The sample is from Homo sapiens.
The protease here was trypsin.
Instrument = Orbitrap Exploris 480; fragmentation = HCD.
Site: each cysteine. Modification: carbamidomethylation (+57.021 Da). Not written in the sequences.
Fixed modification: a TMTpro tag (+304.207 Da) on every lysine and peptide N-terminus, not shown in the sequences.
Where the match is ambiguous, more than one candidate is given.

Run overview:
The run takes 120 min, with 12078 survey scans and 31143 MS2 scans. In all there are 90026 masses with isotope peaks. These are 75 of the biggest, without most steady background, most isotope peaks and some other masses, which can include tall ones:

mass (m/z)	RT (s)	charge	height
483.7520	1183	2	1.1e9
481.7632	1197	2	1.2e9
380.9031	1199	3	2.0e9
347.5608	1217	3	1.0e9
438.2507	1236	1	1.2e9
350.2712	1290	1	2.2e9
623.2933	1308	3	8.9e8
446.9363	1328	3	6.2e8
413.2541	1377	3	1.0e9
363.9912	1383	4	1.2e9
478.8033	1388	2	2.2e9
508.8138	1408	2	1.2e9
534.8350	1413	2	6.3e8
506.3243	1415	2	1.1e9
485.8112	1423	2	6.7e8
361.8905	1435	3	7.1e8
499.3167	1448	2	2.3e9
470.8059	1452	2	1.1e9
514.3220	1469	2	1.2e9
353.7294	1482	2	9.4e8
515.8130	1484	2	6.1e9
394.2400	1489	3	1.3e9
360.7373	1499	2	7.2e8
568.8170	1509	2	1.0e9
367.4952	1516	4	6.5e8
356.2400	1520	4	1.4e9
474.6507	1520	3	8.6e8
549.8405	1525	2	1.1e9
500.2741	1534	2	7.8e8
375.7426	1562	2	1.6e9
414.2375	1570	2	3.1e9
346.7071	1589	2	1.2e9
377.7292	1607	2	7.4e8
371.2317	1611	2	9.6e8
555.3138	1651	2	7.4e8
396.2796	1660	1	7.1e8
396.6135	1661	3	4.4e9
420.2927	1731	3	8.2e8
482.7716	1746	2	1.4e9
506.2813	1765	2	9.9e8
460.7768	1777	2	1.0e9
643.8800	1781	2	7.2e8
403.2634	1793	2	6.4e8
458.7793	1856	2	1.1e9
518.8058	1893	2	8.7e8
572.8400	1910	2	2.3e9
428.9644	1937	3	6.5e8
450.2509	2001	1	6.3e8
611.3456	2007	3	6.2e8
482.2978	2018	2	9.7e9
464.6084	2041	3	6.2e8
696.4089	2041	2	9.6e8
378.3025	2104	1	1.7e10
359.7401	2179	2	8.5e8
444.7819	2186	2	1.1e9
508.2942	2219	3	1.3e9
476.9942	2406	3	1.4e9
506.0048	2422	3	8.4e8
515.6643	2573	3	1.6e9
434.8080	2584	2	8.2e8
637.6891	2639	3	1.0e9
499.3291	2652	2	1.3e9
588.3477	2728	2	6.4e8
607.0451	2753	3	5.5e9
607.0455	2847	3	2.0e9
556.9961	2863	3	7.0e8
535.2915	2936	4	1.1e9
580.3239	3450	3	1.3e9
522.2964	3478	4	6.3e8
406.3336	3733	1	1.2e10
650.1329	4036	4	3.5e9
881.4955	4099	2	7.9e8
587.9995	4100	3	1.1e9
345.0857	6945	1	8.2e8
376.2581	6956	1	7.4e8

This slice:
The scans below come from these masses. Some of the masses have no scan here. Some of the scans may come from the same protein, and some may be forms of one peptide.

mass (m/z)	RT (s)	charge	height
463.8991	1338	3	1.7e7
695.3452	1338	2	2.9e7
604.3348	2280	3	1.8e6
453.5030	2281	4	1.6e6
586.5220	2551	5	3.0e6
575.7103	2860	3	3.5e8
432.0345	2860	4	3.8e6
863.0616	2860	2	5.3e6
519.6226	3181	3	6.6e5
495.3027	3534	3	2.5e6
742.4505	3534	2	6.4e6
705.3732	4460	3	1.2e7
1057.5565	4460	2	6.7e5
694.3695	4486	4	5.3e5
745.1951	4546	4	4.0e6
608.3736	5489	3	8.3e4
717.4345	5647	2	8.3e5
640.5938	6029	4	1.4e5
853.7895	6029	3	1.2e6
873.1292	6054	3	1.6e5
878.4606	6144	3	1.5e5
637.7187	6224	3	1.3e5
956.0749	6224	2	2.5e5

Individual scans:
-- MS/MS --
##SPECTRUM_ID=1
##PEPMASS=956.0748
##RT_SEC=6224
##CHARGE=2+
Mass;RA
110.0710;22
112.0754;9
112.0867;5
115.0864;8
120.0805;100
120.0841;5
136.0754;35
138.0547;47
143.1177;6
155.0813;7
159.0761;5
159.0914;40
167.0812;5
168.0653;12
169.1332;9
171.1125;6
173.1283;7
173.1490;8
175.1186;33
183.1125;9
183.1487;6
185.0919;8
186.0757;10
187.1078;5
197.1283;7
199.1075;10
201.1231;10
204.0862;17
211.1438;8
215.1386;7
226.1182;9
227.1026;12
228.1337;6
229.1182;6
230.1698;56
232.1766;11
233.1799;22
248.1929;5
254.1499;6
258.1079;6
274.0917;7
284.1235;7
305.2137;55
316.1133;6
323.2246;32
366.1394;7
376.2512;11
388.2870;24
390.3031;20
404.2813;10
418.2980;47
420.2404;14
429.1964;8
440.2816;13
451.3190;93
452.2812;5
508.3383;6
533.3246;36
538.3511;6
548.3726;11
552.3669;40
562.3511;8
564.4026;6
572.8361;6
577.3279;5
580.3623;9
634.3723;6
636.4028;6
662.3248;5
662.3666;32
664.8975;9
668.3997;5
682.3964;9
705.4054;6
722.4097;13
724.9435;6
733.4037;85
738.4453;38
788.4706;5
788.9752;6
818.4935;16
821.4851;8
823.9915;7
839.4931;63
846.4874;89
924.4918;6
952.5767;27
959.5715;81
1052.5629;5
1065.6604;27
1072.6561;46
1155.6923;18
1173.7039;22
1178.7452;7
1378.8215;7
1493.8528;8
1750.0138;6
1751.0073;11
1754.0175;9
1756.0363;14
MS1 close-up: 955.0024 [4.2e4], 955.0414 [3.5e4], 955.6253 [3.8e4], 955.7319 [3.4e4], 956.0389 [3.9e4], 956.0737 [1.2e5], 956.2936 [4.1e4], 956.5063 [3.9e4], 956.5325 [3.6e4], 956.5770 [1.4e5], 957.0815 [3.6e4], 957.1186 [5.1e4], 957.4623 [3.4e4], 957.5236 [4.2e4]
Ions assigned:
| m/z | ion |
|---|---|
| 451.32 | y1 +K |
| 552.37 | y2 +T |
| 738.45 | y3 +W |
| 839.49 | y4 +T |
| 952.58 | y5 +I |
| 1065.66 | y6 +L |
| 1178.75 | y7 +I |
| 1378.82 | y9 +EA |
| 1493.85 | y10 +D |
| 418.30 | b1 +I |
| 533.32 | b2 +D |
| 662.37 | b3 +E |
| 733.40 | b4 +A |
| 846.49 | b5 +I |
| 959.57 | b6 +L |
| 1072.66 | b7 +I |
| 1173.70 | b8 +T |
| 821.49 | y4-H2O |
| 1155.69 | b8-H2O |
| 390.30 | a1 |
| 634.37 | a3 |
| 705.41 | a4 |
| 818.49 | a5 |
| 197.13 | internal IT-H2O |
| 215.14 | internal IT |
| 316.11 | internal DEA |
| 429.20 | internal DEAI |
| 159.09 | immonium W |
| 305.21 | whole tag |
Likeliest peptide: IDEAILITWTK
Confidence in the match: 99%
Source protein: Hexokinase-1 (HK1, P19367)

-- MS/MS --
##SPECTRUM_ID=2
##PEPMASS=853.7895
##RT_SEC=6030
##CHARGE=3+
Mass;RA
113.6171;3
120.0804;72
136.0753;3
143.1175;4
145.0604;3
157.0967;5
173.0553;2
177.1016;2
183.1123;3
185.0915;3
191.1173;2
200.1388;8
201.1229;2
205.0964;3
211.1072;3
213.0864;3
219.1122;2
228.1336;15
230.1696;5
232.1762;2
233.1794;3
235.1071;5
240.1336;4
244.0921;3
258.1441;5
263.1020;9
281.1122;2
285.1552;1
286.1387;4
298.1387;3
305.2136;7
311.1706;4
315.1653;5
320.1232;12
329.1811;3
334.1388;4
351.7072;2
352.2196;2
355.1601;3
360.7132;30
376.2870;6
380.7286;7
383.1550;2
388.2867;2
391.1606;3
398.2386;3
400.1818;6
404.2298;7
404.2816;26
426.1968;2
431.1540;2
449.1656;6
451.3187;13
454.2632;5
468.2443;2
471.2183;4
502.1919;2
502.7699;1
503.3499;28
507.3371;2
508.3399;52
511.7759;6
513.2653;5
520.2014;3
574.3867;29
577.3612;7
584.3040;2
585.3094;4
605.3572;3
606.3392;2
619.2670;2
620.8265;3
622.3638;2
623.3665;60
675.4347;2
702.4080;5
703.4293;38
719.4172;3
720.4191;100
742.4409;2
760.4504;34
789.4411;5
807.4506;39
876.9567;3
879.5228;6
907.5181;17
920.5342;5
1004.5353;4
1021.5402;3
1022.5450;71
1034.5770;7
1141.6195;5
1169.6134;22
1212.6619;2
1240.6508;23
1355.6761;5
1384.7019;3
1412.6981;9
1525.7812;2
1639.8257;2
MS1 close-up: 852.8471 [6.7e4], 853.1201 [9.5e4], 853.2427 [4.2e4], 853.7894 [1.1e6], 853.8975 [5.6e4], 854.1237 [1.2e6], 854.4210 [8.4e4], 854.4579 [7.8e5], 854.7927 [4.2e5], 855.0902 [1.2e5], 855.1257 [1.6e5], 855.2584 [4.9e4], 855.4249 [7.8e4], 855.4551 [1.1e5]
Ions assigned:
| m/z | ion |
|---|---|
| 451.32 | y1 +K |
| 508.34 | y2 +G |
| 623.37 | y3 +D |
| 720.42 | y4 +P |
| 360.71 | y4^2+ |
| 807.45 | y5 +S |
| 404.23 | y5^2+ |
| 920.53 | y6 +I |
| 1034.58 | y7 +N |
| 404.28 | b1 +V |
| 503.35 | b2 +V |
| 574.39 | b3 +A |
| 703.43 | b4 +E |
| 760.45 | b5 +G |
| 907.52 | b6 +F |
| 1022.55 | b7 +D |
| 1169.61 | b8 +F |
| 1240.65 | b9 +A |
| 1355.68 | b10 +N[Deamidated] |
| 1412.70 | b11 +G |
| 1525.78 | b12 +I |
| 1639.83 | b13 +N |
| 605.36 | y3-H2O |
| 606.34 | y3-NH3 |
| 702.41 | y4-H2O |
| 351.71 | y4-H2O^2+ |
| 789.44 | y5-H2O |
| 742.44 | b5-H2O |
| 1004.54 | b7-H2O |
| 376.29 | a1 |
| 675.43 | a4 |
| 879.52 | a6 |
| 1141.62 | a8 |
| 1212.66 | a9 |
| 1384.70 | a11 |
| 145.06 | internal N[Deamidated]G-CO |
| 157.10 | internal SP-CO |
| 173.06 | internal N[Deamidated]G |
| 177.10 | internal GF-CO |
| 183.11 | internal IS-H2O |
| 185.09 | internal SP |
| 191.12 | internal FA-CO |
| 200.14 | internal IN-CO |
| 201.12 | internal IS |
| 205.10 | internal GF |
| 213.09 | internal PD |
| 219.11 | internal FA |
| 228.13 | internal IN |
| 235.11 | internal FD-CO |
| 244.09 | internal AN[Deamidated]G |
| 263.10 | internal FD |
| 285.16 | internal GIN |
| 286.14 | internal N[Deamidated]GI |
| 315.17 | internal NIS |
| 320.12 | internal GFD |
| 334.14 | internal EGF |
| 391.16 | internal FAN[Deamidated]G |
| 398.24 | internal GINI |
| 400.18 | internal N[Deamidated]GIN |
| 449.17 | internal EGFD |
| 120.08 | immonium F |
| 305.21 | whole tag |
Likeliest peptide: VVAEGFDFAN[Deamidated]GINISPDGK
Confidence in the match: 99%
Source protein: Serum paraoxonase/arylesterase 1 (PON1, P27169)

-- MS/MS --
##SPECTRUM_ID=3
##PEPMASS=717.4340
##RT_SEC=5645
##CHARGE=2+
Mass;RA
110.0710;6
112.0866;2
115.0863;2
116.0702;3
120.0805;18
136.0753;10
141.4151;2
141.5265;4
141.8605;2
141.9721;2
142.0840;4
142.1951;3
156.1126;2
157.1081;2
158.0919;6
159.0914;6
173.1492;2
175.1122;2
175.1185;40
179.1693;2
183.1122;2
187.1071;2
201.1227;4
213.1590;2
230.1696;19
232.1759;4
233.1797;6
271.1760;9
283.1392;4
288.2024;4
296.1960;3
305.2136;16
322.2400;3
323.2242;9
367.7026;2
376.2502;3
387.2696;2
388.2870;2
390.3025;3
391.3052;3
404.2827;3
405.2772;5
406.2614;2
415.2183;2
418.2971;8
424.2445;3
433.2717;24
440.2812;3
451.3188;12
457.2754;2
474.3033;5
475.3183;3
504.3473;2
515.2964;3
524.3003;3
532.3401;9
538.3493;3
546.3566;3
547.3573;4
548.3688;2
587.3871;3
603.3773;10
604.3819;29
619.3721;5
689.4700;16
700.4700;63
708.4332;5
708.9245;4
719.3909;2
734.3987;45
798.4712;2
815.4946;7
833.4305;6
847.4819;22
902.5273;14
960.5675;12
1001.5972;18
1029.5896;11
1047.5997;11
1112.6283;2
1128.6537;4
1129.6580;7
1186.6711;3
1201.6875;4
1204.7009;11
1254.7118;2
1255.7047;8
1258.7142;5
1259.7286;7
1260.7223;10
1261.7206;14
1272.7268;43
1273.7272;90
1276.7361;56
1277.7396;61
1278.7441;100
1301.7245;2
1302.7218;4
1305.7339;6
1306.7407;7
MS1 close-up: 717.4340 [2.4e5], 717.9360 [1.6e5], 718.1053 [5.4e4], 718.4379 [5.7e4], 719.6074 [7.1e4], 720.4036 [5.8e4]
Ions assigned:
| m/z | ion |
|---|---|
| 175.12 | y1 +R |
| 288.20 | y2 +L |
| 387.27 | y3 +V |
| 474.30 | y4 +S |
| 587.39 | y5 +I |
| 700.47 | y6 +L |
| 815.49 | y7 +D |
| 902.53 | y8 +S |
| 1001.60 | y9 +V |
| 433.27 | b1 +Q |
| 532.34 | b2 +V |
| 619.37 | b3 +S |
| 734.40 | b4 +D |
| 847.48 | b5 +L |
| 960.57 | b6 +I |
| 1047.60 | b7 +S |
| 157.11 | y1-H2O |
| 158.09 | y1-NH3 |
| 271.18 | y2-NH3 |
| 457.28 | y4-NH3 |
| 798.47 | y7-NH3 |
| 1029.59 | b7-H2O |
| 1128.65 | b8-H2O |
| 405.28 | a1 |
| 504.35 | a2 |
| 708.43 | precursor-H2O^2+ |
| 708.92 | precursor-NH3^2+ |
| 415.22 | internal VSDL |
| 112.09 | immonium R-NH3 |
| 305.21 | whole tag |
Likeliest peptide: QVSDLISVLR
Confidence in the match: 99%
Source protein: Probable ATP-dependent RNA helicase DDX5 (DDX5, P17844)

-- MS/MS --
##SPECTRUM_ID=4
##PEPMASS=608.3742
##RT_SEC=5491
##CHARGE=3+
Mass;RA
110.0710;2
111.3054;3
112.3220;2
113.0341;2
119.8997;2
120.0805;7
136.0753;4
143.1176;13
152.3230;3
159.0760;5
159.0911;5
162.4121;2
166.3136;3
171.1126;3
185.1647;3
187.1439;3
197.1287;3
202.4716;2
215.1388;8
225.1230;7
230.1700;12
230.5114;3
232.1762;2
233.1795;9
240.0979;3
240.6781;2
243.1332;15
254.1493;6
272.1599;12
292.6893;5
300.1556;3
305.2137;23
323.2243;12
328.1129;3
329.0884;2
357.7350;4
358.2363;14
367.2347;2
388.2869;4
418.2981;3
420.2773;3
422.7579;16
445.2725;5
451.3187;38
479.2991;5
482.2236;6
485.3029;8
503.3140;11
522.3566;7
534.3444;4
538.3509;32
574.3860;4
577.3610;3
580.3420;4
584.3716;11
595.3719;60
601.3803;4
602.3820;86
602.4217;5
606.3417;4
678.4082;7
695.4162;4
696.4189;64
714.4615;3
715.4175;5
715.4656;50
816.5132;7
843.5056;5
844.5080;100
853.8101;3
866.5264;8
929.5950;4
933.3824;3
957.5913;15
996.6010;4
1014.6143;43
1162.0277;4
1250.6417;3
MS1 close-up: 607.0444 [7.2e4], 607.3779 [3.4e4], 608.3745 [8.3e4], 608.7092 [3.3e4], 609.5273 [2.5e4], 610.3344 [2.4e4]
Ions assigned:
| m/z | ion |
|---|---|
| 451.32 | y1 +K |
| 538.35 | y2 +S |
| 595.37 | y3 +G |
| 696.42 | y4 +T |
| 866.53 | y6 +GI |
| 503.31 | b2 +PT |
| 602.38 | b3 +V |
| 715.47 | b4 +L |
| 844.51 | b5 +E |
| 957.59 | b6 +L |
| 1014.61 | b7 +G |
| 577.36 | y3-H2O |
| 678.41 | y4-H2O |
| 485.30 | b2-H2O |
| 584.37 | b3-H2O |
| 996.60 | b7-H2O |
| 574.39 | a3 |
| 816.51 | a5 |
| 929.60 | a6 |
| 143.12 | internal LG-CO |
| 159.08 | internal TG |
| 171.11 | internal LG |
| 187.14 | internal IT-CO |
| 197.13 | internal IT-H2O |
| 215.14 | internal IT |
| 225.12 | internal LE-H2O |
| 243.13 | internal LE |
| 254.15 | internal GIT-H2O |
| 272.16 | internal GIT |
| 300.16 | internal ELG |
| 305.21 | whole tag |
Likeliest peptide: PTVLELGITGSK
Confidence in the match: 99%
Source protein: Serum paraoxonase/arylesterase 1 (PON1, P27169)

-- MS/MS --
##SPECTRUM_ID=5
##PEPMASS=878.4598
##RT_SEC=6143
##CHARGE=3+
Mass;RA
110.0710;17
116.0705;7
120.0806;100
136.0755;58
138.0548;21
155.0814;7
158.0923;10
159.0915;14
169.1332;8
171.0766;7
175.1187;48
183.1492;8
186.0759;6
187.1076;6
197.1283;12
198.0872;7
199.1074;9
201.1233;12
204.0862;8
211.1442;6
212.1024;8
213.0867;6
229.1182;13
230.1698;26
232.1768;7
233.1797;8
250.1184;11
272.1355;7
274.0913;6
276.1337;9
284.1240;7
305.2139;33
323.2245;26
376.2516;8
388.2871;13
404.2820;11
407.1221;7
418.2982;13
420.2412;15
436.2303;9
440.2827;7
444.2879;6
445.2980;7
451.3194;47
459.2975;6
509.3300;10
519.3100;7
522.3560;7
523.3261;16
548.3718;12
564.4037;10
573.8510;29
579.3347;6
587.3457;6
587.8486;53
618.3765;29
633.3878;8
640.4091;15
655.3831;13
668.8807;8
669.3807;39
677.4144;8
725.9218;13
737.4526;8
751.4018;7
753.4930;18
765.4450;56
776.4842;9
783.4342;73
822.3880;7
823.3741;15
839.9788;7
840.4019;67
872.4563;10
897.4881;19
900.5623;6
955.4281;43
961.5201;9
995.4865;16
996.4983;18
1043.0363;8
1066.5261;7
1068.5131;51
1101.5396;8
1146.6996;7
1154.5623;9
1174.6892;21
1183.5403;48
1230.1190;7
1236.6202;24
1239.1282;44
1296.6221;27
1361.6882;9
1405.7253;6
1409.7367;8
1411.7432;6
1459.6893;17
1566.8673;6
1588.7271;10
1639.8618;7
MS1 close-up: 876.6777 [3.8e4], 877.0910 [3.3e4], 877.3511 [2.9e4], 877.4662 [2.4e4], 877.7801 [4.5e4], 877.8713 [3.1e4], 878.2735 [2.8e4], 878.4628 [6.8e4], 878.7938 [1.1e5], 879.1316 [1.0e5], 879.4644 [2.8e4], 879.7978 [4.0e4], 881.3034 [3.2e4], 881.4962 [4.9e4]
Ions assigned:
| m/z | ion |
|---|---|
| 175.12 | y1 +R |
| 436.23 | y3 +FN |
| 840.40 | y6 +QM[Dioxidation]I |
| 955.43 | y7 +D |
| 1068.51 | y8 +I |
| 1183.54 | y9 +D |
| 1296.62 | y10 +L |
| 1459.69 | y11 +Y |
| 1588.73 | y12 +E |
| 459.30 | b5^2+ |
| 523.33 | b6^2+ +Q |
| 1174.69 | b7 +E |
| 587.85 | b7^2+ |
| 669.38 | b8^2+ +Y |
| 725.92 | b9^2+ +L |
| 783.43 | b10^2+ +D |
| 839.98 | b11^2+ +I |
| 897.49 | b12^2+ +D |
| 961.52 | b13^2+ +Q |
| 1043.04 | b14^2+ +M[Dioxidation] |
| 158.09 | y1-NH3 |
| 272.14 | y2-NH3 |
| 823.37 | y6-NH3 |
| 640.41 | b3-NH3 |
| 753.49 | b4-NH3 |
| 900.56 | b5-NH3 |
| 579.33 | b7-NH3^2+ |
| 1146.70 | a7 |
| 872.46 | precursor-H2O^3+ |
| 169.13 | internal PV-CO |
| 197.13 | internal PV |
| 201.12 | internal LD-CO |
| 229.12 | internal LD |
| 276.13 | internal FQ |
| 407.12 | internal DQM[Dioxidation] |
| 120.08 | immonium F |
| 136.08 | immonium Y |
| 305.21 | whole tag |
Likeliest peptide: RPVLFQEYLDIDQM[Dioxidation]IFNR
Confidence in the match: 90%
Source protein: Amine oxidase [copper-containing] 3 (AOC3, Q16853)

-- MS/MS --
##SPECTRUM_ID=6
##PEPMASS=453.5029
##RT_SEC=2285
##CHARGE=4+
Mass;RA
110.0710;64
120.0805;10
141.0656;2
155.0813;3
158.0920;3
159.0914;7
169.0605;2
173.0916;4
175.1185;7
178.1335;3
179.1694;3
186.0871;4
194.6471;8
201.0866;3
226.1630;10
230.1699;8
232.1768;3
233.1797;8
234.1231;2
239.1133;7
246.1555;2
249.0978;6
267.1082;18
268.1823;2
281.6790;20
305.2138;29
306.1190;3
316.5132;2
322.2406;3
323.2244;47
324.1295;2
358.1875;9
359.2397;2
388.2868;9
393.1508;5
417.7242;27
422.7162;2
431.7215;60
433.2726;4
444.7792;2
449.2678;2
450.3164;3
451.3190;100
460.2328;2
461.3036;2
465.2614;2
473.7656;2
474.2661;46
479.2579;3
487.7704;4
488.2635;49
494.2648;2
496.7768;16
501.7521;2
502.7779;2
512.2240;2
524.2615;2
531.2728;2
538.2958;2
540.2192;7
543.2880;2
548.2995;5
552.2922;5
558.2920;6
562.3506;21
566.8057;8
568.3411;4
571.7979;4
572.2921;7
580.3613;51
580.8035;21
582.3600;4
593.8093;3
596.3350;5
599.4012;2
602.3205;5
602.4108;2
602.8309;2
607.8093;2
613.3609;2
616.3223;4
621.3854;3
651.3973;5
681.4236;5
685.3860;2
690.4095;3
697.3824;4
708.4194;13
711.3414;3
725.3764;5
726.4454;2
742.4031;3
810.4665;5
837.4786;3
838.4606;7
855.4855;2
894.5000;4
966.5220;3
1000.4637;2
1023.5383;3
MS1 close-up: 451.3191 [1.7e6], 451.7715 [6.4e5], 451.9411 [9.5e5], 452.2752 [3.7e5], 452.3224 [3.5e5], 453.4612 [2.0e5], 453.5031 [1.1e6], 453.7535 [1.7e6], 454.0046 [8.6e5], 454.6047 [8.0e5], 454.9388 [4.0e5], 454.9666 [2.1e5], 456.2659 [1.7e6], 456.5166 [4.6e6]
Ions assigned:
| m/z | ion |
|---|---|
| 451.32 | y1 +K |
| 226.16 | y1^2+ |
| 580.36 | y2 +E |
| 651.40 | y3 +A |
| 708.42 | y4 +G |
| 358.19 | b4^2+ |
| 431.72 | b5^2+ +F |
| 488.26 | b6^2+ +I |
| 552.29 | b7^2+ +Q |
| 580.80 | b8^2+ +G |
| 616.32 | b9^2+ +A |
| 562.35 | y2-H2O |
| 281.68 | y2-H2O^2+ |
| 690.41 | y4-H2O |
| 422.72 | b5-H2O^2+ |
| 479.26 | b6-H2O^2+ |
| 543.29 | b7-H2O^2+ |
| 571.80 | b8-H2O^2+ |
| 572.29 | b8-NH3^2+ |
| 607.81 | b9-NH3^2+ |
| 158.09 | internal QG-CO |
| 173.09 | internal AE-CO |
| 186.09 | internal QG |
| 201.09 | internal AE |
| 110.07 | immonium H |
| 120.08 | immonium F |
| 305.21 | whole tag |
Likeliest peptide: HEGSFIQGAEK
Confidence in the match: 99%
Source protein: Complement component C6 (C6, P13671)

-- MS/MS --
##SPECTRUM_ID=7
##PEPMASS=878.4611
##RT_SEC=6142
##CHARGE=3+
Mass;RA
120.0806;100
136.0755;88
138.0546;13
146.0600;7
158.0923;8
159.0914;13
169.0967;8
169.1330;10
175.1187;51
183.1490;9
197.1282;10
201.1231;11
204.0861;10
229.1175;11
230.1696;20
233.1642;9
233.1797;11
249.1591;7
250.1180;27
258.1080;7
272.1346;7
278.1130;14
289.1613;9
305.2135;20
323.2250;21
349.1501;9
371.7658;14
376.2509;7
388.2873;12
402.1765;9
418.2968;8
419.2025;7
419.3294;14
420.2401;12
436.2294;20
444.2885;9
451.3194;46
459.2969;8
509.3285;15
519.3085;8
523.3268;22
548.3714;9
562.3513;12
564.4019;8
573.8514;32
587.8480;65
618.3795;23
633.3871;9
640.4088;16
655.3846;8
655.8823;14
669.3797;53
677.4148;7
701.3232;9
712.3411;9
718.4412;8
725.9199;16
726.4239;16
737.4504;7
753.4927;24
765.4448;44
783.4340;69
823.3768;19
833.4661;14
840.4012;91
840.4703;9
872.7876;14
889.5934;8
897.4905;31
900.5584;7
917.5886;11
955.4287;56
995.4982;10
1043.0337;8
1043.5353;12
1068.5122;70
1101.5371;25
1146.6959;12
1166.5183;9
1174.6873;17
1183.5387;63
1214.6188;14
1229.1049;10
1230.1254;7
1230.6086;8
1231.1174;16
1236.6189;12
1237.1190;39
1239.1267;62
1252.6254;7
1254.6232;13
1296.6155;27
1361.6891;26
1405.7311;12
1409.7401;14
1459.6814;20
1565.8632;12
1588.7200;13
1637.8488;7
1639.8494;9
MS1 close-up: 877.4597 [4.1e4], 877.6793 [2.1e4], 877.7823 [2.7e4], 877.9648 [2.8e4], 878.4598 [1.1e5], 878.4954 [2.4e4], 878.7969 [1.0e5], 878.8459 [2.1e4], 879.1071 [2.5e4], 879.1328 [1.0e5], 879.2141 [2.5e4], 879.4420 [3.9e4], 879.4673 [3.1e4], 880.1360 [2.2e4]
Same precursor as scan 5 and at about the same time. The peaks in common include that scan's y3, y6, y7, y8, y9, y10, y11 and y12.
Ions assigned:
| m/z | ion |
|---|---|
| 175.12 | y1 +R |
| 289.16 | y2 +N |
| 436.23 | y3 +F |
| 712.34 | y5 +M[Dioxidation]I |
| 840.40 | y6 +Q |
| 955.43 | y7 +D |
| 1068.51 | y8 +I |
| 1183.54 | y9 +D |
| 1296.62 | y10 +L |
| 1459.68 | y11 +Y |
| 1588.72 | y12 +E |
| 917.59 | b5 |
| 459.30 | b5^2+ |
| 523.33 | b6^2+ +Q |
| 1174.69 | b7 +E |
| 587.85 | b7^2+ |
| 669.38 | b8^2+ +Y |
| 725.92 | b9^2+ +L |
| 1565.86 | b10 +D |
| 783.43 | b10^2+ |
| 897.49 | b12^2+ +ID |
| 1043.03 | b14^2+ +QM[Dioxidation] |
| 1230.13 | b17^2+ +IFN |
| 158.09 | y1-NH3 |
| 272.13 | y2-NH3 |
| 419.20 | y3-NH3 |
| 823.38 | y6-NH3 |
| 1166.52 | y9-NH3 |
| 640.41 | b3-NH3 |
| 753.49 | b4-NH3 |
| 900.56 | b5-NH3 |
| 889.59 | a5 |
| 1146.70 | a7 |
| 872.79 | precursor-NH3^3+ |
| 169.13 | internal PV-CO |
| 197.13 | internal PV |
| 201.12 | internal LD-CO |
| 229.12 | internal LD |
| 258.11 | internal QE |
| 120.08 | immonium F |
| 136.08 | immonium Y |
| 305.21 | whole tag |
| 726.42 | b9^2+ iso1 |
| 1043.54 | b14^2+ iso1 |
Likeliest peptide: RPVLFQEYLDIDQM[Dioxidation]IFNR
Confidence in the match: 90%
Source protein: Amine oxidase [copper-containing] 3 (AOC3, Q16853)

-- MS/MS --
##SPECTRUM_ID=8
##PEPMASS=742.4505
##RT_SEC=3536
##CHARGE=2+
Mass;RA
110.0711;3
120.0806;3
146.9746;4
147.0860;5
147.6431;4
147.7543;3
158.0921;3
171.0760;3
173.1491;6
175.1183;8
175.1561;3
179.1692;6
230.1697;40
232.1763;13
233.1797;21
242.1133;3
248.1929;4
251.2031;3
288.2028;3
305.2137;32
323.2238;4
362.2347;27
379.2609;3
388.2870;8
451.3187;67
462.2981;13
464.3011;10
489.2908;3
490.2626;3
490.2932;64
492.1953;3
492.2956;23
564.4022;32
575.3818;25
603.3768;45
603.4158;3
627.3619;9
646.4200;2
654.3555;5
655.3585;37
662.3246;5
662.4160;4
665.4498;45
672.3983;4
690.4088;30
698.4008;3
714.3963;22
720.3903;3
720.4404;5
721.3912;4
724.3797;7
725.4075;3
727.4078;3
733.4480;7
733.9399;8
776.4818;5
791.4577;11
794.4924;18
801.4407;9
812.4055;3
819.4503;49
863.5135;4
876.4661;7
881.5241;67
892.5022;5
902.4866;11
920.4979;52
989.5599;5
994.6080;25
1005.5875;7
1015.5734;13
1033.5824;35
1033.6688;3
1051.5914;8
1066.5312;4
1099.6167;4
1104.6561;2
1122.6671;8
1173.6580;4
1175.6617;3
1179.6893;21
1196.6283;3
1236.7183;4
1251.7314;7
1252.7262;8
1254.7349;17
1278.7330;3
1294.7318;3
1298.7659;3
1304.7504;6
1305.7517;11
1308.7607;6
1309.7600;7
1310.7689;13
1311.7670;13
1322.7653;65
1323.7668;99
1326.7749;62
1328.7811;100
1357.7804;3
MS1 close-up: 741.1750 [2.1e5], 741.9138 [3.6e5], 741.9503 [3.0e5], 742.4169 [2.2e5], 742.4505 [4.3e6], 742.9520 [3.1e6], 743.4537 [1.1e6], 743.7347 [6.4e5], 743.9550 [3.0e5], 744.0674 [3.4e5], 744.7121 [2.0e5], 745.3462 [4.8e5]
Ions assigned:
| m/z | ion |
|---|---|
| 451.32 | y1 +K |
| 564.40 | y2 +L |
| 665.45 | y3 +T |
| 794.49 | y4 +E |
| 881.52 | y5 +S |
| 994.61 | y6 +I |
| 1122.67 | y7 +Q |
| 362.23 | b1 +G |
| 490.29 | b2 +Q |
| 603.38 | b3 +I |
| 690.41 | b4 +S |
| 819.45 | b5 +E |
| 920.50 | b6 +T |
| 1033.58 | b7 +L |
| 776.48 | y4-H2O |
| 863.51 | y5-H2O |
| 489.29 | y6-NH3^2+ |
| 1104.66 | y7-H2O |
| 672.40 | b4-H2O |
| 801.44 | b5-H2O |
| 902.49 | b6-H2O |
| 1015.57 | b7-H2O |
| 462.30 | a2 |
| 575.38 | a3 |
| 662.42 | a4 |
| 791.46 | a5 |
| 892.50 | a6 |
| 1005.59 | a7 |
| 733.45 | precursor-H2O^2+ |
| 733.94 | precursor-NH3^2+ |
| 305.21 | whole tag |
Likeliest peptide: GQISETLK
Confidence in the match: 99%
Source protein: Hexokinase-1 (HK1, P19367)

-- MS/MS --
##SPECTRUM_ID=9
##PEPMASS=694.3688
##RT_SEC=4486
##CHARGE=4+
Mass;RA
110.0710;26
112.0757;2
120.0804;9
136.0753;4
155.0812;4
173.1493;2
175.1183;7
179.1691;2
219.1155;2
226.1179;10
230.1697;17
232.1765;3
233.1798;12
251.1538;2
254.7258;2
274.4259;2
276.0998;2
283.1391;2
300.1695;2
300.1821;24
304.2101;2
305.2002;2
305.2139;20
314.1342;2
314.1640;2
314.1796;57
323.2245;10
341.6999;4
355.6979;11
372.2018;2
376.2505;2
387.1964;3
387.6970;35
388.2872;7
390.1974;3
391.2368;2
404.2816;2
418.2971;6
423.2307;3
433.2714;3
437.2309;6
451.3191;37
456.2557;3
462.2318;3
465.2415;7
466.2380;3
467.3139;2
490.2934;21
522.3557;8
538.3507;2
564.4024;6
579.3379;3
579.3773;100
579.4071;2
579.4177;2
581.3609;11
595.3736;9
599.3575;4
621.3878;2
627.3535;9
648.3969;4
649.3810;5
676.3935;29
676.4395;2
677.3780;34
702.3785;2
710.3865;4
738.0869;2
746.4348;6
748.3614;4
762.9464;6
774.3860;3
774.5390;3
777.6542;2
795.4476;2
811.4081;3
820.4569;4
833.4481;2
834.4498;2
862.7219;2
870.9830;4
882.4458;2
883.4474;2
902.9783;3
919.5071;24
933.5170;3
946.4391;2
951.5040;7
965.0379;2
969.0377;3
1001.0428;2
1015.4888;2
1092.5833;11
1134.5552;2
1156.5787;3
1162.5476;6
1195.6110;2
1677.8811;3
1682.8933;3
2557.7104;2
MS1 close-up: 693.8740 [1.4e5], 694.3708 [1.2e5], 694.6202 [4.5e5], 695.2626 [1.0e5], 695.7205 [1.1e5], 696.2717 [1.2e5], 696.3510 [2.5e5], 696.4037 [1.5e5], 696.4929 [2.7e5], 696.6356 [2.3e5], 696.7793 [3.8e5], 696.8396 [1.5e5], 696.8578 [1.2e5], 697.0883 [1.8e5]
Ions assigned:
| m/z | ion |
|---|---|
| 175.12 | y1 +R |
| 946.44 | y8 |
| 1156.58 | y10 +PL |
| 902.98 | y13^2+ +TDK |
| 951.50 | y14^2+ +P |
| 1001.04 | y15^2+ +V |
| 433.27 | b2 +GA |
| 490.29 | b3 +G |
| 627.35 | b4 +H |
| 314.18 | b4^2+ |
| 774.39 | b5 +M[Oxidation] |
| 387.70 | b5^2+ |
| 437.23 | b6^2+ +V |
| 811.41 | y7-CH4SO |
| 882.45 | y8-CH4SO |
| 1092.58 | y10-CH4SO |
| 870.98 | y13-CH4SO^2+ |
| 919.51 | y14-CH4SO^2+ |
| 969.04 | y15-CH4SO^2+ |
| 710.39 | b5-CH4SO |
| 599.36 | a4 |
| 314.13 | internal PTD |
| 649.38 | internal TDK |
| 746.43 | internal PTDK |
| 110.07 | immonium H |
| 120.08 | immonium F |
| 305.21 | whole tag |
Likeliest peptide: GAGHM[Oxidation]VPTDKPLAAFTM[Oxidation]FSR
Confidence in the match: 90%
Source protein: Lysosomal protective protein (CTSA, P10619)

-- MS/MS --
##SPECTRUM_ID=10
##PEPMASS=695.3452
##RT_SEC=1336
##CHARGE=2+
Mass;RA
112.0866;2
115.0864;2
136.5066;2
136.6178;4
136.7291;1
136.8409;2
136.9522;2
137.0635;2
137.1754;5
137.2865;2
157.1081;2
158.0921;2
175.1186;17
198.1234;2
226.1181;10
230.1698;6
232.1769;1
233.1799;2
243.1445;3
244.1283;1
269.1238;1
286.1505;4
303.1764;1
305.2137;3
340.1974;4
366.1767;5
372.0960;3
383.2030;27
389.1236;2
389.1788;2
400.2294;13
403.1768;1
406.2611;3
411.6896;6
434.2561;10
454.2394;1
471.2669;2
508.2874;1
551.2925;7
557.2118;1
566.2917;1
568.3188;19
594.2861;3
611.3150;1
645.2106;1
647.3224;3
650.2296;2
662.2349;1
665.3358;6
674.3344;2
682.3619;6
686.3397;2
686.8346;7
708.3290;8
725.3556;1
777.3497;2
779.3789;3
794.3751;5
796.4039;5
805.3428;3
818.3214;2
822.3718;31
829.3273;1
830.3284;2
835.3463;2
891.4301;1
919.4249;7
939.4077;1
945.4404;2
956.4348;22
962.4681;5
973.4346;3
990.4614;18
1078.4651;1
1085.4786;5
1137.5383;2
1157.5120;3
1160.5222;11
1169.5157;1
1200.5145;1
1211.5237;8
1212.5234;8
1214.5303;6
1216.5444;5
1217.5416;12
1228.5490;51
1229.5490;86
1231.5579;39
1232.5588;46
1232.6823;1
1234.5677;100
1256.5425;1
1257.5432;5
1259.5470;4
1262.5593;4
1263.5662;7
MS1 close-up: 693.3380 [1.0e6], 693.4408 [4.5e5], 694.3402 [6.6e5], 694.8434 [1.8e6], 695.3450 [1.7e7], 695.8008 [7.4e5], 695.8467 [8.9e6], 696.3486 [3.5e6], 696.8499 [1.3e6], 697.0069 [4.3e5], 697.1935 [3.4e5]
Ions assigned:
| m/z | ion |
|---|---|
| 175.12 | y1 +R |
| 303.18 | y2 +Q |
| 400.23 | y3 +P |
| 471.27 | y4 +A |
| 568.32 | y5 +P |
| 682.36 | y6 +N |
| 796.40 | y7 +N |
| 956.43 | y8 +C |
| 434.26 | b1 +E |
| 594.29 | b2 +C |
| 708.33 | b3 +N |
| 822.37 | b4 +N |
| 919.42 | b5 +P |
| 990.46 | b6 +A |
| 157.11 | y1-H2O |
| 158.09 | y1-NH3 |
| 286.15 | y2-NH3 |
| 383.20 | y3-NH3 |
| 454.24 | y4-NH3 |
| 551.29 | y5-NH3 |
| 665.34 | y6-NH3 |
| 779.38 | y7-NH3 |
| 939.41 | y8-NH3 |
| 805.34 | b4-NH3 |
| 973.43 | b6-NH3 |
| 406.26 | a1 |
| 566.29 | a2 |
| 794.38 | a4 |
| 891.43 | a5 |
| 962.47 | a6 |
| 686.34 | precursor-H2O^2+ |
| 686.83 | precursor-NH3^2+ |
| 389.12 | internal CNN |
| 112.09 | immonium R-NH3 |
| 305.21 | whole tag |
Likeliest peptide: ECNNPAPQR
Confidence in the match: 99%
Source protein: Complement component C6 (C6, P13671)

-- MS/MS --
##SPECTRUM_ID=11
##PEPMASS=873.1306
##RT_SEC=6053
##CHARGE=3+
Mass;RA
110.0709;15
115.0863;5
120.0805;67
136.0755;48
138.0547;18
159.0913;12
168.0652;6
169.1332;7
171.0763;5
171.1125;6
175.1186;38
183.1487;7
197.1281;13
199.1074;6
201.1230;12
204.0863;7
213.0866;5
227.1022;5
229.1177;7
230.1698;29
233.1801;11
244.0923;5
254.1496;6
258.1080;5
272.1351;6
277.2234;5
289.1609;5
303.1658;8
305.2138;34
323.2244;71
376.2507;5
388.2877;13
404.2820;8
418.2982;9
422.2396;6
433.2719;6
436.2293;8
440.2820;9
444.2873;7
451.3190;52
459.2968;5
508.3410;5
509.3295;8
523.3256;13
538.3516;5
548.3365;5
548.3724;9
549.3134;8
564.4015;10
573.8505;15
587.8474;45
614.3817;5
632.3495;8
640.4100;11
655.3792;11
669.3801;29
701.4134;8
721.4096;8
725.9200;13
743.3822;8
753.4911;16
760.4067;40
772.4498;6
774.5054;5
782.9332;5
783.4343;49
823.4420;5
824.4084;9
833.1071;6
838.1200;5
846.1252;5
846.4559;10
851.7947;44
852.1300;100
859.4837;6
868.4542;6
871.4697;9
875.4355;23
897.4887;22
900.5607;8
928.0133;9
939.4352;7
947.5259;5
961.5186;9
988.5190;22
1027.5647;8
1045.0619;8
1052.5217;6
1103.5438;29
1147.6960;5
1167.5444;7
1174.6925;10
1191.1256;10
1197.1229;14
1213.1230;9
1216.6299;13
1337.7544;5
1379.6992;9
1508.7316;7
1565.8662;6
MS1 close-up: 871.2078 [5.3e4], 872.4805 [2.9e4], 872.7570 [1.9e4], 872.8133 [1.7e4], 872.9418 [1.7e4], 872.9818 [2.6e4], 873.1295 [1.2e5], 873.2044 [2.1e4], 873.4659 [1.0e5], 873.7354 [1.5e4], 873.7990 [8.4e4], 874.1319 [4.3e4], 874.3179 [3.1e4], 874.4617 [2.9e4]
Against scan 5, the neutral mass is about 15.99 Da lighter. Shared peaks include scan 5's b7^2+, b8^2+, b9^2+, b10^2+, b12^2+, b13^2+, y1 and y3. Moved by the same mass: scan 5's y6 to 824.41, y7 to 939.44, y8 to 1052.52, y9 to 1167.54.
Ions assigned:
| m/z | ion |
|---|---|
| 175.12 | y1 +R |
| 289.16 | y2 +N |
| 436.23 | y3 +F |
| 549.31 | y4 +I |
| 824.41 | y6 +QM[Oxidation] |
| 939.44 | y7 +D |
| 1052.52 | y8 +I |
| 1167.54 | y9 +D |
| 459.30 | b5^2+ |
| 523.33 | b6^2+ +Q |
| 1174.69 | b7 +E |
| 587.85 | b7^2+ |
| 1337.75 | b8 +Y |
| 669.38 | b8^2+ |
| 725.92 | b9^2+ +L |
| 1565.87 | b10 +D |
| 783.43 | b10^2+ |
| 897.49 | b12^2+ +ID |
| 961.52 | b13^2+ +Q |
| 272.14 | y2-NH3 |
| 632.35 | y5-CH4SO |
| 760.41 | y6-CH4SO |
| 875.44 | y7-CH4SO |
| 988.52 | y8-CH4SO |
| 1103.54 | y9-CH4SO |
| 1216.63 | y10-CH4SO |
| 1379.70 | y11-CH4SO |
| 1508.73 | y12-CH4SO |
| 640.41 | b3-NH3 |
| 753.49 | b4-NH3 |
| 900.56 | b5-NH3 |
| 1213.12 | b17-H2O^2+ |
| 851.79 | precursor-CH4SO^3+ |
| 120.08 | immonium F |
| 136.08 | immonium Y |
| 305.21 | whole tag |
| 852.13 | precursor-CH4SO^3+ iso1 |
Likeliest peptide: RPVLFQEYLDIDQM[Oxidation]IFNR
Confidence in the match: 99%
Source protein: Amine oxidase [copper-containing] 3 (AOC3, Q16853)

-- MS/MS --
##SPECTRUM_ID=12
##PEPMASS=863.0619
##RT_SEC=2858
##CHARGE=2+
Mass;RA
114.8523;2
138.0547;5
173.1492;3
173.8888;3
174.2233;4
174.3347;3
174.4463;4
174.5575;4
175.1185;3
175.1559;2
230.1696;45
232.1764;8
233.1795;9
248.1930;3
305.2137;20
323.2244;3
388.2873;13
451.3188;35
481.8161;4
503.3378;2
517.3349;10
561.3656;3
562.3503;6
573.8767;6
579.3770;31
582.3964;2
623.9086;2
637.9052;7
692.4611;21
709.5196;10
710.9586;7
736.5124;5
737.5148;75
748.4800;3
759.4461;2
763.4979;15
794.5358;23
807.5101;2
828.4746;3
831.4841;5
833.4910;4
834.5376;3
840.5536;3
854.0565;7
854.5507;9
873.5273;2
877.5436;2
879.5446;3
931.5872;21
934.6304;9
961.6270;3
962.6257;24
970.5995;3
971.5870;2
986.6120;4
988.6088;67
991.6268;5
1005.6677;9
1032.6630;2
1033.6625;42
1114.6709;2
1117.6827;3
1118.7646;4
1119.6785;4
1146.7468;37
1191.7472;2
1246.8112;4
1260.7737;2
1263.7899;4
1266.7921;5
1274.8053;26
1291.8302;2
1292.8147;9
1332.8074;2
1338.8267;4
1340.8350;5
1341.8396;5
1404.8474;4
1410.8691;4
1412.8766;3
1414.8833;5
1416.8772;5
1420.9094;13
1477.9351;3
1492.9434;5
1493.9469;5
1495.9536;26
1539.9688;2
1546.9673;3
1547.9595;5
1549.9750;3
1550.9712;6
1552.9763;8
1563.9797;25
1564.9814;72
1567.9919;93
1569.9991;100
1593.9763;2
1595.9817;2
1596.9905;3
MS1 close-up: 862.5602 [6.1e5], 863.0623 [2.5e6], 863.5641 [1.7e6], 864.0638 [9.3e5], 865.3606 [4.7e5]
Ions assigned:
| m/z | ion |
|---|---|
| 451.32 | y1 +K |
| 579.38 | y2 +Q |
| 692.46 | y3 +I |
| 763.50 | y4 +A |
| 834.54 | y5 +A |
| 931.59 | y6 +P |
| 988.61 | y7 +G |
| 737.51 | b1 +K |
| 794.54 | b2 +G |
| 962.63 | b4 +PA |
| 481.82 | b4^2+ |
| 1033.66 | b5 +A |
| 517.33 | b5^2+ |
| 1146.75 | b6 +I |
| 573.88 | b6^2+ |
| 1274.81 | b7 +Q |
| 637.91 | b7^2+ |
| 561.37 | y2-H2O |
| 562.35 | y2-NH3 |
| 971.59 | y7-NH3 |
| 709.52 | a1 |
| 934.63 | a4 |
| 1005.67 | a5 |
| 1246.81 | a7 |
| 854.06 | precursor-H2O^2+ |
| 854.55 | precursor-NH3^2+ |
| 305.21 | whole tag |
Likeliest peptide: KGPAAIQK
Confidence in the match: 99%
Source protein: Keratin, type I cytoskeletal 9 (KRT9, P35527) (or a close relative), a common contaminant

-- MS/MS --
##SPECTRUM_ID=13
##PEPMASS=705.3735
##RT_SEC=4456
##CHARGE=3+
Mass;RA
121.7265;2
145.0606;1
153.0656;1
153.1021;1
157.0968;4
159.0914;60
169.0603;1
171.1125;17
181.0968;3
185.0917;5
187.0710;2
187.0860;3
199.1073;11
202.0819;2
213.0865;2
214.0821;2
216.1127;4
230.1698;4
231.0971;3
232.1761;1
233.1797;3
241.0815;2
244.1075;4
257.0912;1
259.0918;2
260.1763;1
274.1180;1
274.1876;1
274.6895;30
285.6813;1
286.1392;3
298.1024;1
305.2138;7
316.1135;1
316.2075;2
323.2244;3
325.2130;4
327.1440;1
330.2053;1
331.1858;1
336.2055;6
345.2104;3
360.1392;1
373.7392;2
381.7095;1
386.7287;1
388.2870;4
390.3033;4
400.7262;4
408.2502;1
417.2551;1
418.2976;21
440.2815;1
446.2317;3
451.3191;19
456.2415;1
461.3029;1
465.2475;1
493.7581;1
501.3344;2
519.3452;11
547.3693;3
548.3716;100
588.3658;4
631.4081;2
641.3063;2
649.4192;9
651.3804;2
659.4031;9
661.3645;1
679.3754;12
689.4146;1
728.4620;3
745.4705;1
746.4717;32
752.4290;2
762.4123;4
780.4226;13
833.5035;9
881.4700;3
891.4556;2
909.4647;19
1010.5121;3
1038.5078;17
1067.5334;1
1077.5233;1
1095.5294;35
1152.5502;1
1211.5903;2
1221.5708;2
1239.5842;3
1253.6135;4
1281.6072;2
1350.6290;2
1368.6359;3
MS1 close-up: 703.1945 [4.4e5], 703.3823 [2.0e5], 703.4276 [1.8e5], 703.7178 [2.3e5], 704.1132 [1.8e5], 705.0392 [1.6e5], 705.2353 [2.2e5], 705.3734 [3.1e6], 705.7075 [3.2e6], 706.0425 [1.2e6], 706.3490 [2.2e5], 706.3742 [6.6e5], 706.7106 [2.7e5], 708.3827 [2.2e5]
Ions assigned:
| m/z | ion |
|---|---|
| 451.32 | y1 +K |
| 548.37 | y2 +P |
| 274.69 | y2^2+ |
| 649.42 | y3 +T |
| 325.21 | y3^2+ |
| 746.47 | y4 +P |
| 373.74 | y4^2+ |
| 833.50 | y5 +S |
| 417.26 | y5^2+ |
| 418.30 | b1 +I |
| 519.35 | b2 +T |
| 679.38 | b3 +C |
| 780.42 | b4 +T |
| 909.46 | b5 +E |
| 1038.51 | b6 +E |
| 1095.53 | b7 +G |
| 1281.61 | b8 +W |
| 1368.64 | b9 +S |
| 631.41 | y3-H2O |
| 316.21 | y3-H2O^2+ |
| 728.46 | y4-H2O |
| 408.25 | y5-H2O^2+ |
| 501.33 | b2-H2O |
| 661.36 | b3-H2O |
| 762.41 | b4-H2O |
| 891.46 | b5-H2O |
| 1077.52 | b7-H2O |
| 1350.63 | b9-H2O |
| 390.30 | a1 |
| 651.38 | a3 |
| 752.43 | a4 |
| 881.47 | a5 |
| 1010.51 | a6 |
| 1067.53 | a7 |
| 1253.61 | a8 |
| 157.10 | internal SP-CO |
| 169.06 | internal EG-H2O |
| 171.11 | internal PT-CO |
| 181.10 | internal PT-H2O |
| 185.09 | internal SP |
| 187.07 | internal EG |
| 199.11 | internal PT |
| 213.09 | internal TE-H2O |
| 216.11 | internal GW-CO |
| 231.10 | internal TE |
| 241.08 | internal EE-H2O |
| 244.11 | internal GW |
| 259.09 | internal EE |
| 274.12 | internal WS |
| 286.14 | internal SPT |
| 298.10 | internal EEG-H2O |
| 316.11 | internal EEG |
| 360.14 | internal TEE |
| 159.09 | immonium W |
| 305.21 | whole tag |
Likeliest peptide: ITCTEEGWSPTPK
Confidence in the match: 99%
Source protein: Complement factor H-related protein 5 (CFHR5, Q9BXR6) (or a close relative)

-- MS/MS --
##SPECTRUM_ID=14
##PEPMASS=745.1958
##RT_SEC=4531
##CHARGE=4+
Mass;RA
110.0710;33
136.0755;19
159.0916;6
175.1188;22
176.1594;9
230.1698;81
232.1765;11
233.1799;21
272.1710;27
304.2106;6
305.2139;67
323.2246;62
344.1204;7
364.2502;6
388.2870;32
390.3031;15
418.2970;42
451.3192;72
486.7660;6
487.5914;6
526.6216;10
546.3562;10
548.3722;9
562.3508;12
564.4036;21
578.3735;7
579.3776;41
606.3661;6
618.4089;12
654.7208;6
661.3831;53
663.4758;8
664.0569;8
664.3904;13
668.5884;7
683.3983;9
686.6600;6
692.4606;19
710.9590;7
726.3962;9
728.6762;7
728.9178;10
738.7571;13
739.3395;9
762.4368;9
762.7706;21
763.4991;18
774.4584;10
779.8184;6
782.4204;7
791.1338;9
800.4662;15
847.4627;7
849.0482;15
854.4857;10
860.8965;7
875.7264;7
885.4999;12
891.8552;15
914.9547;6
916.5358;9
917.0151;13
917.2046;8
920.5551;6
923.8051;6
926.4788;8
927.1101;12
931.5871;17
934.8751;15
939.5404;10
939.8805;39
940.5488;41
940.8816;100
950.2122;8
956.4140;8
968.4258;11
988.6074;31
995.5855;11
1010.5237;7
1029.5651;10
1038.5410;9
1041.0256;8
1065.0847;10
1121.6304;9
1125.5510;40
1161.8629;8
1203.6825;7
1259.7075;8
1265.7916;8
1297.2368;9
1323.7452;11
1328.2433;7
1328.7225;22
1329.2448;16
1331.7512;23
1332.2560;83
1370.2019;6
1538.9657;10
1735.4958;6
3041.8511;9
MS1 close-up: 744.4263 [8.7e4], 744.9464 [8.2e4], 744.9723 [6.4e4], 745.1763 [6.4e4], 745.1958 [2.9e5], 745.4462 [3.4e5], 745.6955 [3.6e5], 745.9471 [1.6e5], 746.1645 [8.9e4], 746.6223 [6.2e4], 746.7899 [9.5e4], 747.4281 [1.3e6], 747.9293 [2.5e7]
Against scan 12, the neutral mass is about 1252.64 Da heavier. Shared peaks include that scan's y1, y2, y3, y4, y6 and y7.
Ions assigned:
| m/z | ion |
|---|---|
| 451.32 | y1 +K |
| 579.38 | y2 +Q |
| 692.46 | y3 +I |
| 763.50 | y4 +A |
| 931.59 | y6 +PA |
| 988.61 | y7 +G |
| 710.96 | y8^2+ +K |
| 927.11 | y9^2+ +K |
| 618.41 | y9^3+ |
| 418.30 | b1 +I |
| 546.36 | b2 +Q |
| 661.38 | b3 +D |
| 847.46 | b4 +W |
| 1010.52 | b5 +Y |
| 1125.55 | b6 +D |
| 995.59 | b8^2+ +KK |
| 664.06 | b8^3+ |
| 762.77 | b12^3+ |
| 800.47 | b13^3+ +I |
| 562.35 | y2-NH3 |
| 390.30 | a1 |
| 136.08 | immonium Y |
| 159.09 | immonium W |
| 305.21 | whole tag |
| 664.39 | b8^3+ iso1 |
Likeliest peptide: IQDWYDKKGPAAIQK
Confidence in the match: 99%
Source protein: Keratin, type I cytoskeletal 9 (KRT9, P35527) (or a close relative), a common contaminant

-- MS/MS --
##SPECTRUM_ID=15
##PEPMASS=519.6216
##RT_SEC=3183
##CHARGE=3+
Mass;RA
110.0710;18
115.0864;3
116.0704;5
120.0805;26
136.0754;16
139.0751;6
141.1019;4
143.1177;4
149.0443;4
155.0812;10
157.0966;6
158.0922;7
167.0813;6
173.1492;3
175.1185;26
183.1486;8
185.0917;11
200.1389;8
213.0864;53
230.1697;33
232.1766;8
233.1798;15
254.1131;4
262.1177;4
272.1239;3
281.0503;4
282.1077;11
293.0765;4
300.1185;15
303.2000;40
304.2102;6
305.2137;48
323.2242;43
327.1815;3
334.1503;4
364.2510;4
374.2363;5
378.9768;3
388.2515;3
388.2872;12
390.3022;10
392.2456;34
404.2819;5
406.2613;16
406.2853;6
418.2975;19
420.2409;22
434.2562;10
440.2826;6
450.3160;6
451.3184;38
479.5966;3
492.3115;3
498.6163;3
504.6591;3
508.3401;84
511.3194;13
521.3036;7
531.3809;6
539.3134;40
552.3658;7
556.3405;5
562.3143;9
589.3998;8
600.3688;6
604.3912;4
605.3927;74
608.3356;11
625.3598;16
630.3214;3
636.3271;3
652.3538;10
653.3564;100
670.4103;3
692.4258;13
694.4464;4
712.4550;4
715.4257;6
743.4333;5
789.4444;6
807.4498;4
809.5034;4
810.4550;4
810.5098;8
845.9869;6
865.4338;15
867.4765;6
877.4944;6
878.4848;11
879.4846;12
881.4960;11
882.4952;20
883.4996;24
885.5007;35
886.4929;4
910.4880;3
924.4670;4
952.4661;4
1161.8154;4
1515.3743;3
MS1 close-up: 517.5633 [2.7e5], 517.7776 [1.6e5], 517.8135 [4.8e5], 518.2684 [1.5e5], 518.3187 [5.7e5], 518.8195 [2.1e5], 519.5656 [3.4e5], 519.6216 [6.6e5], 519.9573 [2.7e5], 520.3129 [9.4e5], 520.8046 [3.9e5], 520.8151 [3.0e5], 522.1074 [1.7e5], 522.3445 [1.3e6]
Ions assigned:
| m/z | ion |
|---|---|
| 451.32 | y1 +K |
| 508.34 | y2 +G |
| 605.39 | y3 +P |
| 303.20 | y3^2+ |
| 692.43 | y4 +S |
| 807.45 | y5 +N[Deamidated] |
| 392.25 | b1 +S |
| 539.31 | b2 +F |
| 653.36 | b3 +N |
| 865.43 | b5 +PN[Deamidated] |
| 952.47 | b6 +S |
| 789.44 | y5-H2O |
| 886.49 | y6-H2O |
| 521.30 | b2-H2O |
| 636.33 | b3-NH3 |
| 364.25 | a1 |
| 511.32 | a2 |
| 625.36 | a3 |
| 924.47 | a6 |
| 282.11 | internal PN[Deamidated]S-H2O |
| 300.12 | internal PN[Deamidated]S |
| 120.08 | immonium F |
| 305.21 | whole tag |
Likeliest peptide: SFNPN[Deamidated]SPGK
Confidence in the match: 99%
Source protein: Serum paraoxonase/arylesterase 1 (PON1, P27169)

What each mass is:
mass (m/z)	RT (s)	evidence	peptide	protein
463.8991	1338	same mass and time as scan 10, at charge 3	ECNNPAPQR	C6
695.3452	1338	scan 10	ECNNPAPQR	C6
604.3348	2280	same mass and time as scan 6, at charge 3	HEGSFIQGAEK	C6
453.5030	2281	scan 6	HEGSFIQGAEK	C6
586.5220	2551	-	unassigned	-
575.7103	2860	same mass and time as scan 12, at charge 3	KGPAAIQK	KRT9 (or a close relative), a contaminant
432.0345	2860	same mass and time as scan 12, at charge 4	KGPAAIQK	KRT9 (or a close relative), a contaminant
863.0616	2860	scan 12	KGPAAIQK	KRT9 (or a close relative), a contaminant
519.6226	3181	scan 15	SFNPN[Deamidated]SPGK	PON1
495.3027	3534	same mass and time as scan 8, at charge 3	GQISETLK	HK1
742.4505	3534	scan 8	GQISETLK	HK1
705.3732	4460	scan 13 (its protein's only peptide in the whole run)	ITCTEEGWSPTPK	CFHR5 (or a close relative) (rests on one peptide)
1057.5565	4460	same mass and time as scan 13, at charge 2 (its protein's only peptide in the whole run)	ITCTEEGWSPTPK	CFHR5 (or a close relative) (rests on one peptide)
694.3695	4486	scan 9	GAGHM[Oxidation]VPTDKPLAAFTM[Oxidation]FSR	CTSA
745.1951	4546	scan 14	IQDWYDKKGPAAIQK	KRT9 (or a close relative), a contaminant
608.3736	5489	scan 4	PTVLELGITGSK	PON1
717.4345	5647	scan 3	QVSDLISVLR	DDX5
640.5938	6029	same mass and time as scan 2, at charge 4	VVAEGFDFAN[Deamidated]GINISPDGK	PON1
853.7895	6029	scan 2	VVAEGFDFAN[Deamidated]GINISPDGK	PON1
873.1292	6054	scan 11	RPVLFQEYLDIDQM[Oxidation]IFNR	AOC3
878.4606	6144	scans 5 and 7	RPVLFQEYLDIDQM[Dioxidation]IFNR	AOC3
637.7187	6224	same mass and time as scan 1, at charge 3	IDEAILITWTK	HK1
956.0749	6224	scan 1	IDEAILITWTK	HK1

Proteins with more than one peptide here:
- Scans 1 and 8: 2 peptides of Hexokinase-1 (HK1, P19367). These scans cover residues 163-173 and 770-777 of its 917 residues.
- Scans 2, 4 and 15: 3 peptides of Serum paraoxonase/arylesterase 1 (PON1, P27169). These scans cover residues 76-84, 95-106 and 215-233 of its 355 residues.
- Scans 6 and 10: 2 peptides of Complement component C6 (C6, P13671). These scans cover residues 429-439 and 588-596 of its 934 residues.
- Scans 12 and 14: 2 peptides of Keratin, type I cytoskeletal 9 (KRT9, P35527), a common contaminant. These scans cover residues 185-199 of its 623 residues.